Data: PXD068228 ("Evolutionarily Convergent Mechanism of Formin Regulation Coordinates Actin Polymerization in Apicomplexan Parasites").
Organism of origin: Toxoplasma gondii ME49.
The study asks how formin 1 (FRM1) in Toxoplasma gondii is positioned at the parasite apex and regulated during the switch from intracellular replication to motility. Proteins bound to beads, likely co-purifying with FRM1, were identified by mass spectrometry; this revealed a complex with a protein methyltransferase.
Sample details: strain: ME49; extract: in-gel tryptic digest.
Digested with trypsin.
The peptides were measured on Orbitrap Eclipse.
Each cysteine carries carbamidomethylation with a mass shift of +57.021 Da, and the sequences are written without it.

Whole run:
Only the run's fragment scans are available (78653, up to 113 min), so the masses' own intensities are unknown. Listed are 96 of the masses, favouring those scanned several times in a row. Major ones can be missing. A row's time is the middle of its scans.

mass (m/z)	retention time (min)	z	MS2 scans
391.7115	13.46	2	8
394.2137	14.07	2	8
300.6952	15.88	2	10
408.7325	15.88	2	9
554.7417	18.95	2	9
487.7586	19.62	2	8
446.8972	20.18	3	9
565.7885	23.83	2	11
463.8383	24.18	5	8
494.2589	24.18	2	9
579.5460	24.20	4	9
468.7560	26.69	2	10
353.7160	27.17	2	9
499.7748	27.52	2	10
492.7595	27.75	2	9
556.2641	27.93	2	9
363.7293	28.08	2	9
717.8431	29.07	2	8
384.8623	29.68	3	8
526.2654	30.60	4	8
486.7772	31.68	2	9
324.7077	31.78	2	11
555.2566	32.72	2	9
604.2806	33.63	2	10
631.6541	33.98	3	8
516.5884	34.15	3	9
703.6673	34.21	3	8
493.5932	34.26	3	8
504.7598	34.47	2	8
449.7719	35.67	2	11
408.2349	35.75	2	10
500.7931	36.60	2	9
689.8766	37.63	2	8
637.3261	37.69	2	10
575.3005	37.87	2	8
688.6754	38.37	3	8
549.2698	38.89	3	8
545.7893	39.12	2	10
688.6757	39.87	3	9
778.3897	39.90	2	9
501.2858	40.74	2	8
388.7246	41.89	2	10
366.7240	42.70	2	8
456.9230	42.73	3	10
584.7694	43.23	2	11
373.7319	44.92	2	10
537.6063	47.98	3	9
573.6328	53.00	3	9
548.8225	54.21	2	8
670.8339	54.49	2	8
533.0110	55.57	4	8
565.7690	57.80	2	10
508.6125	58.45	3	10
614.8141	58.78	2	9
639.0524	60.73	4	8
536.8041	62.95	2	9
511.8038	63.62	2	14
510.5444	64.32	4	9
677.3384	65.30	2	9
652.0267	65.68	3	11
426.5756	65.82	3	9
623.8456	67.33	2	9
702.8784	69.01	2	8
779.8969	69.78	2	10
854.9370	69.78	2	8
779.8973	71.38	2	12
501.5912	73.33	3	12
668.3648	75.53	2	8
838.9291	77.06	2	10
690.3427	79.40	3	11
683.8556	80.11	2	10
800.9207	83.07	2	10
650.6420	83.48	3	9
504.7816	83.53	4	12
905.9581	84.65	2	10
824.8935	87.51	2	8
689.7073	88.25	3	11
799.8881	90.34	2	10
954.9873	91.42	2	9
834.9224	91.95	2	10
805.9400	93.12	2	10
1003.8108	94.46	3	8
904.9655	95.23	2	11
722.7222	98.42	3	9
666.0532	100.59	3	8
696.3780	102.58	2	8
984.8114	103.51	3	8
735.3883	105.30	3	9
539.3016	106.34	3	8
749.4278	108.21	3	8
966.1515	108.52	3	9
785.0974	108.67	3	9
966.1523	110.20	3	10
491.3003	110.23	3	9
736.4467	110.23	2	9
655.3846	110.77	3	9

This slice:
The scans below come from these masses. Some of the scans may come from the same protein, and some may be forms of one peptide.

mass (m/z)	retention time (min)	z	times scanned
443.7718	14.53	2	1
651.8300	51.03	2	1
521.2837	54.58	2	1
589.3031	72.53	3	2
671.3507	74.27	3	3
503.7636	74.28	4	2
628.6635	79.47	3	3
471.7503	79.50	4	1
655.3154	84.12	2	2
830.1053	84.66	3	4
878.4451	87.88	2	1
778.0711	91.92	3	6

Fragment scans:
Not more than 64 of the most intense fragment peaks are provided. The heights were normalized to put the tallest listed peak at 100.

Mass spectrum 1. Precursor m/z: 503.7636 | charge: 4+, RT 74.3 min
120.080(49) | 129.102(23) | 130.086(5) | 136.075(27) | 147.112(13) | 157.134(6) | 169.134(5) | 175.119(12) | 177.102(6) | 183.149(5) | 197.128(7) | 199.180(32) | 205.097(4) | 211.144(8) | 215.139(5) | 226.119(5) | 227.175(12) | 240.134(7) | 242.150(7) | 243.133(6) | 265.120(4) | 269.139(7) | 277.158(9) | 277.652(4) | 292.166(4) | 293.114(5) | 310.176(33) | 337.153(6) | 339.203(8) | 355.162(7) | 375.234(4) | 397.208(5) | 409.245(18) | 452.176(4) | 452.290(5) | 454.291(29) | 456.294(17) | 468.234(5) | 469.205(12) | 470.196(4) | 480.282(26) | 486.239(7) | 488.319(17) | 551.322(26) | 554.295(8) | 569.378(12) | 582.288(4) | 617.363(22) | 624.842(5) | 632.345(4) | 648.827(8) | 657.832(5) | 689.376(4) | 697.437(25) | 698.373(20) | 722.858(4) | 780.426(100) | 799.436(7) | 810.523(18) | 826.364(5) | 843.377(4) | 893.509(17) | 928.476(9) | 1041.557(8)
Matches:
1. QKDNIEDKLETFAAVYK - 0.99
Source protein: 40S ribosomal protein S7 (RPS7, A0A125YZ19)
Peak assignments: 147.112 y1, 310.176 y2, 409.245 y3, 480.282 y4, 551.322 y5, 799.436 y7, 928.476 y8, 1041.557 y9, 843.377 b7, 657.832 b11++, 129.102 y1-H2O, 130.086 y1-NH3, 292.166 y2-H2O, 240.134 b2-NH3, 120.080 b2-H2O++, 355.162 b3-NH3, 469.205 b4-NH3, 582.288 b5-NH3, 826.364 b7-NH3, 648.827 b11-H2O++, 722.858 b12-NH3++, 242.150 internal AAV, 136.075 imm Y

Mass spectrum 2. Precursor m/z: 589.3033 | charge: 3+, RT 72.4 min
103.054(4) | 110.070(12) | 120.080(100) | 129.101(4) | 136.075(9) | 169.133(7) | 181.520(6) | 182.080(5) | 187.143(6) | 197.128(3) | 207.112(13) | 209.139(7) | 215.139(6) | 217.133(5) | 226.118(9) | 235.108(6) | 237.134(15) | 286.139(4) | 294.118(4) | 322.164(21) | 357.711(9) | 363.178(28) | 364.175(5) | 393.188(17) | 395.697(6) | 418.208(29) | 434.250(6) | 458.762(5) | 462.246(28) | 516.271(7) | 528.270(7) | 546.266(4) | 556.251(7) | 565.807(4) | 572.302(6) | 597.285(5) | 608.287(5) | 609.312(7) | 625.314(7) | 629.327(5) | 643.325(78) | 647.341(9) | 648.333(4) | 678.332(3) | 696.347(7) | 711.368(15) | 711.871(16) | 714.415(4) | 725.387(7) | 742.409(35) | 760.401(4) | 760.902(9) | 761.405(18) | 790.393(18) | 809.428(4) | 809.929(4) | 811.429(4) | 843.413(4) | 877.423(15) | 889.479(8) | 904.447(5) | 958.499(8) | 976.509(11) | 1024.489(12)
Matches:
1. LTNKDAVFSFPQHVY - 0.99
Source protein: 40S ribosomal protein S7 (RPS7, A0A125YZ19)
Peak assignments: 182.080 y1, 418.208 y3, 546.266 y4, 643.325 y5, 322.164 y5++, 790.393 y6, 395.697 y6++, 877.423 y7, 1024.489 y8, 215.139 b2, 572.302 b5, 742.409 b7, 889.479 b8, 976.509 b9, 197.128 b2-H2O, 725.387 b7-NH3, 958.499 b9-H2O, 187.143 a2, 714.415 a7, 207.112 internal FS-CO, 209.139 internal HV-CO, 226.118 internal PQ, 235.108 internal FS, 237.134 internal HV, 286.139 internal DAV, 363.178 internal PQH, 462.246 internal PQHV, 110.070 imm H, 120.080 imm F, 136.075 imm Y

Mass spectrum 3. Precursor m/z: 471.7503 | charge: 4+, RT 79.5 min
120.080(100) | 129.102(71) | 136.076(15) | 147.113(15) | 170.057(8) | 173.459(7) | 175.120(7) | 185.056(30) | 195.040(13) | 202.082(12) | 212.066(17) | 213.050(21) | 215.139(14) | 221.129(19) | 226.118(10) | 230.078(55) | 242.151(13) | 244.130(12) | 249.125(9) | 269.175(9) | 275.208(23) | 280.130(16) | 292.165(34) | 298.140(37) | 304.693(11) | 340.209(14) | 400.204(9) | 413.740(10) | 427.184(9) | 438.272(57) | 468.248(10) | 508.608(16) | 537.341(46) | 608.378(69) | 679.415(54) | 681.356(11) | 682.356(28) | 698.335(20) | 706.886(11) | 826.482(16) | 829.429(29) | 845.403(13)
Matches:
1. DNIEDKLETFAAVYKK - 0.99
Source protein: 40S ribosomal protein S7 (RPS7, A0A125YZ19)
Peak assignments: 147.113 y1, 275.208 y2, 438.272 y3, 537.341 y4, 269.175 y4++, 608.378 y5, 304.693 y5++, 679.415 y6, 340.209 y6++, 826.482 y7, 230.078 b2, 129.102 y1-H2O, 212.066 b2-H2O, 213.050 b2-NH3, 202.082 a2, 221.129 internal TF-CO, 242.151 internal AAV, 244.130 internal DK, 249.125 internal TF, 292.165 internal YK, 120.080 imm F, 136.076 imm Y

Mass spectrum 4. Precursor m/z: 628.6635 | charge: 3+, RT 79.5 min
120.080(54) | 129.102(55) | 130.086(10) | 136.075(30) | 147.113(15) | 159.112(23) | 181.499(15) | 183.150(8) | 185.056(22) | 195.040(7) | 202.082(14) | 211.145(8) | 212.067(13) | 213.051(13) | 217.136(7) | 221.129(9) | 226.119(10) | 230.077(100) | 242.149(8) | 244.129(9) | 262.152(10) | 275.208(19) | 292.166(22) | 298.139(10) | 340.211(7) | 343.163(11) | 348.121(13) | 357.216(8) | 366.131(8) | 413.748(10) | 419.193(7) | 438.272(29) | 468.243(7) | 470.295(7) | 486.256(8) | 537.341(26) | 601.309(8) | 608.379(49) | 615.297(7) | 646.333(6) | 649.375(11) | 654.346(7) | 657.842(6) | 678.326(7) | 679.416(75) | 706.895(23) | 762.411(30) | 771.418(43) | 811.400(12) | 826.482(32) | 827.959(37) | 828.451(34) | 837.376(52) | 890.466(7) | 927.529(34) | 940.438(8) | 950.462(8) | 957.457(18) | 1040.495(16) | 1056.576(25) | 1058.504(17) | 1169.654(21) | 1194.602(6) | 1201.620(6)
The same neutral mass as scan 3, at another charge and at about the same time. The peaks in common include scan 3's y1, y2, y3, y4, y5, y6, y6++ and y7.
Matches:
1. DNIEDKLETFAAVYKK - 0.99
Source protein: 40S ribosomal protein S7 (RPS7, A0A125YZ19)
Peak assignments: 147.113 y1, 275.208 y2, 438.272 y3, 537.341 y4, 608.379 y5, 679.416 y6, 340.211 y6++, 826.482 y7, 413.748 y7++, 927.529 y8, 1056.576 y9, 1169.654 y10, 649.375 y11++, 706.895 y12++, 771.418 y13++, 827.959 y14++, 230.077 b2, 343.163 b3, 957.457 b8, 1058.504 b9, 129.102 y1-H2O, 130.086 y1-NH3, 762.411 y13-H2O++, 212.067 b2-H2O, 213.051 b2-NH3, 940.438 b8-NH3, 1040.495 b9-H2O, 202.082 a2, 242.149 internal AAV, 244.129 internal DK, 292.166 internal YK, 357.216 internal DKL, 486.256 internal IEDK, 120.080 imm F, 136.075 imm Y

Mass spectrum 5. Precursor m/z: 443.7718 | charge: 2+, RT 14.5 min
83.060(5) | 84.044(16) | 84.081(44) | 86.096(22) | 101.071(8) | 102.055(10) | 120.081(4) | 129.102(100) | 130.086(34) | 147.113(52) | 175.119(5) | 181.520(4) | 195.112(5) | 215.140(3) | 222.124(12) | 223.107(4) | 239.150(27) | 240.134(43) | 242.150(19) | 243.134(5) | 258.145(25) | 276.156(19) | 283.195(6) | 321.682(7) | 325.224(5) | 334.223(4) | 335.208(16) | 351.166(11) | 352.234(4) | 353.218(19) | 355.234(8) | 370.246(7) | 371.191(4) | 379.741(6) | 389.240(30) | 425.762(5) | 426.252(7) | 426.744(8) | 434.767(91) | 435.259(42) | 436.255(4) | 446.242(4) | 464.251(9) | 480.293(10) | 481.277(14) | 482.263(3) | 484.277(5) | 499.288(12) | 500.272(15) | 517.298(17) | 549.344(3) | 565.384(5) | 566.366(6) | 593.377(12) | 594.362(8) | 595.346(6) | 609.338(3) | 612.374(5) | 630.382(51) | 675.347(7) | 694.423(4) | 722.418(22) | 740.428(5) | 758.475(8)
Matches:
1. KQLGALEK - 0.75
Source protein: WD domain, G-beta repeat-containing protein (TGME49_310910, S8GCM0), if the peptide is right
Peak assignments: 147.113 y1, 276.156 y2, 389.240 y3, 517.298 y5, 630.382 y6, 370.246 b3, 740.428 b7, 129.102 y1-H2O, 130.086 y1-NH3, 258.145 y2-H2O, 499.288 y5-H2O, 500.272 y5-NH3, 612.374 y6-H2O, 239.150 b2-H2O, 240.134 b2-NH3, 352.234 b3-H2O, 353.218 b3-NH3, 480.293 b5-H2O, 481.277 b5-NH3, 593.377 b6-H2O, 594.362 b6-NH3, 722.418 b7-H2O, 434.767 prec-H2O++, 435.259 prec-NH3++, 215.140 internal LE-CO, 242.150 internal QL, 243.134 internal LE, 355.234 internal LGAL, 371.191 internal GALE, 84.044 imm E-H2O, 84.081 imm K-NH3, 86.096 imm L/I, 101.071 imm Q, 102.055 imm E

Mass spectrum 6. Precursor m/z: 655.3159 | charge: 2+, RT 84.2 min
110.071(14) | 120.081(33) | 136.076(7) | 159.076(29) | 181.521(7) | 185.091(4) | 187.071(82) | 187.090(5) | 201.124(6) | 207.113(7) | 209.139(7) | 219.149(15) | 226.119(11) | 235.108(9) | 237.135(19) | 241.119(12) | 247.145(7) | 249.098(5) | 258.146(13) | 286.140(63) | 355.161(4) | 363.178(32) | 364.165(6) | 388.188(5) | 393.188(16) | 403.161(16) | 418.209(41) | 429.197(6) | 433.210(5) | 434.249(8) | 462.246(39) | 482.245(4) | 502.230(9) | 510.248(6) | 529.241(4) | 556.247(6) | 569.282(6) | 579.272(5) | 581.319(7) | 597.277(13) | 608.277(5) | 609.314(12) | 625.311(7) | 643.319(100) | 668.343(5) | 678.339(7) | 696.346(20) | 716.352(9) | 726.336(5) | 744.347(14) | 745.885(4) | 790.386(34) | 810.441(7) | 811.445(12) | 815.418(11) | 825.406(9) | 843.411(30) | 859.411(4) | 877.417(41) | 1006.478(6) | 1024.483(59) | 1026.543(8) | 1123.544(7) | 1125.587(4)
Compared with scan 2, the neutral mass is about 456.27 Da lighter. The peaks in common include that scan's y3, y5, y6, y7 and y8. Moved by the same mass: scan 2's b7 to 286.140 (b3 here), b8 to 433.210 (b4 here).
Matches:
1. DAVFSFPQHVY - 0.99
Source protein: 40S ribosomal protein S7 (RPS7, A0A125YZ19)
Peak assignments: 418.209 y3, 643.319 y5, 790.386 y6, 877.417 y7, 1024.483 y8, 1123.544 y9, 187.071 b2, 286.140 b3, 433.210 b4, 529.241 y4-NH3, 859.411 y7-H2O, 1006.478 y8-H2O, 502.230 b5-H2O, 159.076 a2, 258.146 a3, 207.113 internal FS-CO, 209.139 internal HV-CO, 219.149 internal VF-CO, 226.119 internal PQ, 235.108 internal FS, 237.135 internal HV, 247.145 internal VF, 363.178 internal PQH, 462.246 internal PQHV, 510.248 internal FPQH, 110.071 imm H, 120.081 imm F, 136.076 imm Y

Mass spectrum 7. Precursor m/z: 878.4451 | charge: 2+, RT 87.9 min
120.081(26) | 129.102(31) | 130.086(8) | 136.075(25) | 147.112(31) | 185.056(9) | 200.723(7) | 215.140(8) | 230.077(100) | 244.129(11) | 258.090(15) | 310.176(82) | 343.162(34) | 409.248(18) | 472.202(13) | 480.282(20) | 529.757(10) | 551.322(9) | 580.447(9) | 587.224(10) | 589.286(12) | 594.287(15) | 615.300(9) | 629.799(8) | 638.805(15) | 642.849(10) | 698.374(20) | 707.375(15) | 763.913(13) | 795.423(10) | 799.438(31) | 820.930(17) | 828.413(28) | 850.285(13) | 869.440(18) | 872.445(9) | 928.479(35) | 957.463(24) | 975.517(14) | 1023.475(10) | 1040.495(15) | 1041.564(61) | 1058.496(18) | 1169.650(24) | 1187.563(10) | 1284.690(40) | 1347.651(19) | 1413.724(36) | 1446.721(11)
Against scan 4, this peptide measures about 128.09 Da lighter. Shared peaks include scan 4's b2, b3, b8, b9 and y1. Moved by the same mass: scan 4's y3 to 310.176 (y2 here), y4 to 409.248 (y3 here), y5 to 480.282 (y4 here), y6 to 551.322 (y5 here), y7 to 698.374 (y6 here).
Matches:
1. DNIEDKLETFAAVYK - 0.99
Source protein: 40S ribosomal protein S7 (RPS7, A0A125YZ19)
Peak assignments: 147.112 y1, 310.176 y2, 409.248 y3, 480.282 y4, 551.322 y5, 698.374 y6, 799.438 y7, 928.479 y8, 1041.564 y9, 1169.650 y10, 1284.690 y11, 642.849 y11++, 1413.724 y12, 707.375 y12++, 763.913 y13++, 820.930 y14++, 230.077 b2, 343.162 b3, 472.202 b4, 587.224 b5, 828.413 b7, 957.463 b8, 1058.496 b9, 529.757 b9++, 638.805 b11++, 1347.651 b12, 1446.721 b13, 129.102 y1-H2O, 130.086 y1-NH3, 1040.495 b9-H2O, 1187.563 b10-H2O, 594.287 b10-H2O++, 629.799 b11-H2O++, 869.440 prec-H2O++, 244.129 internal DK, 120.081 imm F, 136.075 imm Y

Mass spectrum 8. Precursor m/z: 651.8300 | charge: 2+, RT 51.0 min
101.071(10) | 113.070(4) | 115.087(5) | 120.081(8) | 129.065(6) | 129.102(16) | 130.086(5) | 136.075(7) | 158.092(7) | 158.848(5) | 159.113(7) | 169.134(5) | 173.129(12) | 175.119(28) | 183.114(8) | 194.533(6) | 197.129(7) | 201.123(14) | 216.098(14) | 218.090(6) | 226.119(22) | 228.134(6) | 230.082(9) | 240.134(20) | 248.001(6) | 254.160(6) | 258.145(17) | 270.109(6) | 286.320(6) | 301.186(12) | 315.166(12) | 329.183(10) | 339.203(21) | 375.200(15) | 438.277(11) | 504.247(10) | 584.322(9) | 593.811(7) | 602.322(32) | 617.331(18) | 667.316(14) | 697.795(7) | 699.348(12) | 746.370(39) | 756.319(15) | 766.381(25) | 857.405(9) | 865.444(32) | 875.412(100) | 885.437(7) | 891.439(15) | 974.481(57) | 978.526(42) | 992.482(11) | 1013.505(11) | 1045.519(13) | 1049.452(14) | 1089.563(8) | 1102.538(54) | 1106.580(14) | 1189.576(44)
Matches:
1. LSGAVEELEAER - 0.99
Source protein: PH domain-containing protein (TGME49_208340, S8GKP6)
Peak assignments: 175.119 y1, 375.200 y3, 504.247 y4, 617.331 y5, 746.370 y6, 875.412 y7, 974.481 y8, 1045.519 y9, 1102.538 y10, 1189.576 y11, 201.123 b2, 258.145 b3, 329.183 b4, 158.092 y1-NH3, 857.405 y7-H2O, 183.114 b2-H2O, 240.134 b3-H2O, 173.129 a2, 301.186 a4, 101.071 internal GA-CO, 129.065 internal GA, 216.098 internal SGA, 228.134 internal GAV, 315.166 internal SGAV

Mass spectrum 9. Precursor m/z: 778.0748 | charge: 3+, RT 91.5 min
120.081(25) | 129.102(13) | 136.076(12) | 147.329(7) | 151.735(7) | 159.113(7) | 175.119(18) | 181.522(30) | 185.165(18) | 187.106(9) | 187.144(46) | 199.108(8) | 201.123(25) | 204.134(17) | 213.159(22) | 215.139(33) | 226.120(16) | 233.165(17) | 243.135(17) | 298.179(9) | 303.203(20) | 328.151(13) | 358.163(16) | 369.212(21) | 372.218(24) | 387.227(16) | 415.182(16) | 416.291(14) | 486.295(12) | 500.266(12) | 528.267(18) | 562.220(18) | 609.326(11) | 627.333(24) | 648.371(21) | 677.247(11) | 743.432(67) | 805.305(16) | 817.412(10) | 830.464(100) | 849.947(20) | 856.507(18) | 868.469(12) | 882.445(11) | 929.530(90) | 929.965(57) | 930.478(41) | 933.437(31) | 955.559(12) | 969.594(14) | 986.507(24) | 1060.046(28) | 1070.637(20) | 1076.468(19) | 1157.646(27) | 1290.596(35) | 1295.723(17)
Matches:
1. TLTAVQDGM(ox)LEDIVSPTEIVGK - 0.90
Source protein: 40S ribosomal protein S7 (RPS7, A0A125YZ19)
Peak assignments: 204.134 y2, 303.203 y3, 416.291 y4, 743.432 y7, 372.218 y7++, 830.464 y8, 929.530 y9, 1157.646 y11, 215.139 b2, 387.227 b4, 486.295 b5, 933.437 b9, 1290.596 b12, 129.102 y1-H2O, 187.106 y2-NH3, 298.179 b3-H2O, 369.212 b4-H2O, 187.144 a2, 185.165 internal IV-CO, 199.108 internal PT, 213.159 internal IV, 243.135 internal LE, 328.151 internal PTE, 358.163 internal LED, 415.182 internal SPTE

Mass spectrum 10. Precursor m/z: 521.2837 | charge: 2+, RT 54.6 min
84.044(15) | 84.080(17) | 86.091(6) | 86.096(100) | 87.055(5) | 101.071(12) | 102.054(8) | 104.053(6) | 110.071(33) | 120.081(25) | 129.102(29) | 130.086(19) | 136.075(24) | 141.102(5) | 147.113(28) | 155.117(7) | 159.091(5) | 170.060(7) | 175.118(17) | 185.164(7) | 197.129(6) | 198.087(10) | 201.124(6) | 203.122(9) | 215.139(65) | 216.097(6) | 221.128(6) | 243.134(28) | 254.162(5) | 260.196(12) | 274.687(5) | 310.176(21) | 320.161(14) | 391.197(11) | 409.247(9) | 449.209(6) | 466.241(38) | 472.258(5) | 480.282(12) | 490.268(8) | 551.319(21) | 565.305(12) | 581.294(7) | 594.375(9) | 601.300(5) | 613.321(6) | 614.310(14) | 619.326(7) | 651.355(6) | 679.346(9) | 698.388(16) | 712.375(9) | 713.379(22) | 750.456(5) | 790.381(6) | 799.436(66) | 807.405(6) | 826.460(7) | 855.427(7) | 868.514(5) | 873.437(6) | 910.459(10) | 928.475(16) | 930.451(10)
Compared with scan 7, the neutral mass is about 714.32 Da lighter. Shared peaks include that scan's y1, y2, y3, y4, y5, y6, y7 and y8. Shifted by that mass: scan 7's b8 to 243.134 (b2 here).
Matches:
1. LETFAAVYK - 0.99
Source protein: 40S ribosomal protein S7 (RPS7, A0A125YZ19)
Peak assignments: 147.113 y1, 310.176 y2, 409.247 y3, 480.282 y4, 551.319 y5, 698.388 y6, 799.436 y7, 928.475 y8, 243.134 b2, 129.102 y1-H2O, 130.086 y1-NH3, 910.459 y8-H2O, 215.139 a2, 320.161 internal TFA, 391.197 internal TFAA, 84.044 imm E-H2O, 84.080 imm K-NH3, 86.096 imm L/I, 102.054 imm E, 120.081 imm F, 136.075 imm Y

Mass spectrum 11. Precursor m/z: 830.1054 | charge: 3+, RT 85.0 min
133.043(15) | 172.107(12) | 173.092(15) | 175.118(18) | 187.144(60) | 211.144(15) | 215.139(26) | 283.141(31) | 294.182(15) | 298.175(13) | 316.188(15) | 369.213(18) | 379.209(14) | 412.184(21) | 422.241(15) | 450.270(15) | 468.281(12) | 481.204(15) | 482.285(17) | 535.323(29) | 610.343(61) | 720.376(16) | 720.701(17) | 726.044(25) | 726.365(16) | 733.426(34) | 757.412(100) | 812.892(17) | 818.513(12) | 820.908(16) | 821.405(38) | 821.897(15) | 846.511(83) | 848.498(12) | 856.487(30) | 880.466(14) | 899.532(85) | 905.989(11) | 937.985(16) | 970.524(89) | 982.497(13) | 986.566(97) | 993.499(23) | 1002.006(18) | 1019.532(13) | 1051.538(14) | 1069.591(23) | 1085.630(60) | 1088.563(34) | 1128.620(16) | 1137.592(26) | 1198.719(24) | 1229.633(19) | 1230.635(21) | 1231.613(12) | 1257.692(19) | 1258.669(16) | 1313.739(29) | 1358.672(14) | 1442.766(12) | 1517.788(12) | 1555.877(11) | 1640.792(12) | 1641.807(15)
Compared with scan 9, this peptide measures about 156.09 Da heavier. The peaks in common include that scan's b2. Shifted by that mass, divided by the ion's charge: scan 9's y7 to 899.532 (y8 here), y7++ to 450.270 (y8++ here), y8 to 986.566 (y9 here), y9 to 1085.630 (y10 here), y11 to 1313.739 (y12 here).
Matches:
1. TLTAVQDGM(ox)LEDIVSPTEIVGKR - 0.99
Source protein: 40S ribosomal protein S7 (RPS7, A0A125YZ19)
Peak assignments: 175.118 y1, 899.532 y8, 450.270 y8++, 986.566 y9, 1085.630 y10, 1198.719 y11, 1313.739 y12, 1442.766 y13, 1555.877 y14, 880.466 y16++, 937.985 y17++, 1002.006 y18++, 1051.538 y19++, 1137.592 y21++, 215.139 b2, 316.188 b3, 172.107 y3-NH3++, 993.499 y18-NH3++, 298.175 b3-H2O, 369.213 b4-H2O, 468.281 b5-H2O, 187.144 a2

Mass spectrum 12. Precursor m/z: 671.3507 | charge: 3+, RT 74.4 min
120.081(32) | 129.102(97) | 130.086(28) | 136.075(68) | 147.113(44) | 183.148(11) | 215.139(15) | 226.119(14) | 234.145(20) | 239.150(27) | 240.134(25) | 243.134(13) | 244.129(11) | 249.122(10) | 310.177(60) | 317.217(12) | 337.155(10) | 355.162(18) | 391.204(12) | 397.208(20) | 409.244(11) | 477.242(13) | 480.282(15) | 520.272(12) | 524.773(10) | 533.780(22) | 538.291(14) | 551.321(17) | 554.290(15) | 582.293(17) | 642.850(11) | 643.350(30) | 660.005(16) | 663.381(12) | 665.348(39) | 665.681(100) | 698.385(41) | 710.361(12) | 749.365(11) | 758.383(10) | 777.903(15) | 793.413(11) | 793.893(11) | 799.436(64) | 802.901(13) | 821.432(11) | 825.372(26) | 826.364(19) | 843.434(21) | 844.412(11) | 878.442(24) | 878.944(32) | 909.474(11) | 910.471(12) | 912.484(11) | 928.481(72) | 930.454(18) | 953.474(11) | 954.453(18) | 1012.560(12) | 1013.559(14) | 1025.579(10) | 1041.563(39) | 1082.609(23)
The same neutral mass as scan 1, in a different charge state and at about the same time. The peaks in common include scan 1's y1, y2, y3, y4, y5, y7, y8 and y9.
Matches:
1. QKDNIEDKLETFAAVYK - 0.99
Source protein: 40S ribosomal protein S7 (RPS7, A0A125YZ19)
Peak assignments: 147.113 y1, 310.177 y2, 409.244 y3, 480.282 y4, 551.321 y5, 698.385 y6, 799.436 y7, 928.481 y8, 1041.563 y9, 642.850 y11++, 878.442 y15++, 129.102 y1-H2O, 130.086 y1-NH3, 910.471 y8-H2O, 239.150 b2-H2O, 240.134 b2-NH3, 120.081 b2-H2O++, 355.162 b3-NH3, 582.293 b5-NH3, 825.372 b7-H2O, 826.364 b7-NH3, 953.474 b8-H2O, 954.453 b8-NH3, 477.242 b8-H2O++, 533.780 b9-H2O++, 758.383 b13-NH3++, 793.893 b14-NH3++, 843.434 b15-NH3++, 665.348 prec-H2O+++, 665.681 prec-NH3+++, 215.139 internal IE-CO, 243.134 internal IE, 244.129 internal KD, 249.122 internal TF, 136.075 imm Y, 878.944 y15++ isotope

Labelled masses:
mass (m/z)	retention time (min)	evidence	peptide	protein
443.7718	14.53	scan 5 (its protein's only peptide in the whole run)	KQLGALEK (uncertain)	WD domain, G-beta repeat-containing protein (S8GCM0), if the peptide is right (rests on one peptide)
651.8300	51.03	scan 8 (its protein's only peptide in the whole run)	LSGAVEELEAER	PH domain-containing protein (S8GKP6) (rests on one peptide)
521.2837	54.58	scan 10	LETFAAVYK	RPS7
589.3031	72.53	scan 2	LTNKDAVFSFPQHVY	RPS7
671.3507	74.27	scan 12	QKDNIEDKLETFAAVYK	RPS7
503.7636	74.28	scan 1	QKDNIEDKLETFAAVYK	RPS7
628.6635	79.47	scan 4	DNIEDKLETFAAVYKK	RPS7
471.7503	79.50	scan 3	DNIEDKLETFAAVYKK	RPS7
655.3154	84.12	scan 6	DAVFSFPQHVY	RPS7
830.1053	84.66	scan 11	TLTAVQDGM(ox)LEDIVSPTEIVGKR	RPS7
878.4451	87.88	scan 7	DNIEDKLETFAAVYK	RPS7
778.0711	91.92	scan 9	TLTAVQDGM(ox)LEDIVSPTEIVGK	RPS7

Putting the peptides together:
- Scans 1, 2, 3, 4, 6, 7, 9, 10, 11 and 12: 8 peptides of 40S ribosomal protein S7 (RPS7, A0A125YZ19). These scans cover residues 121-143 and 164-196 of its 196 residues.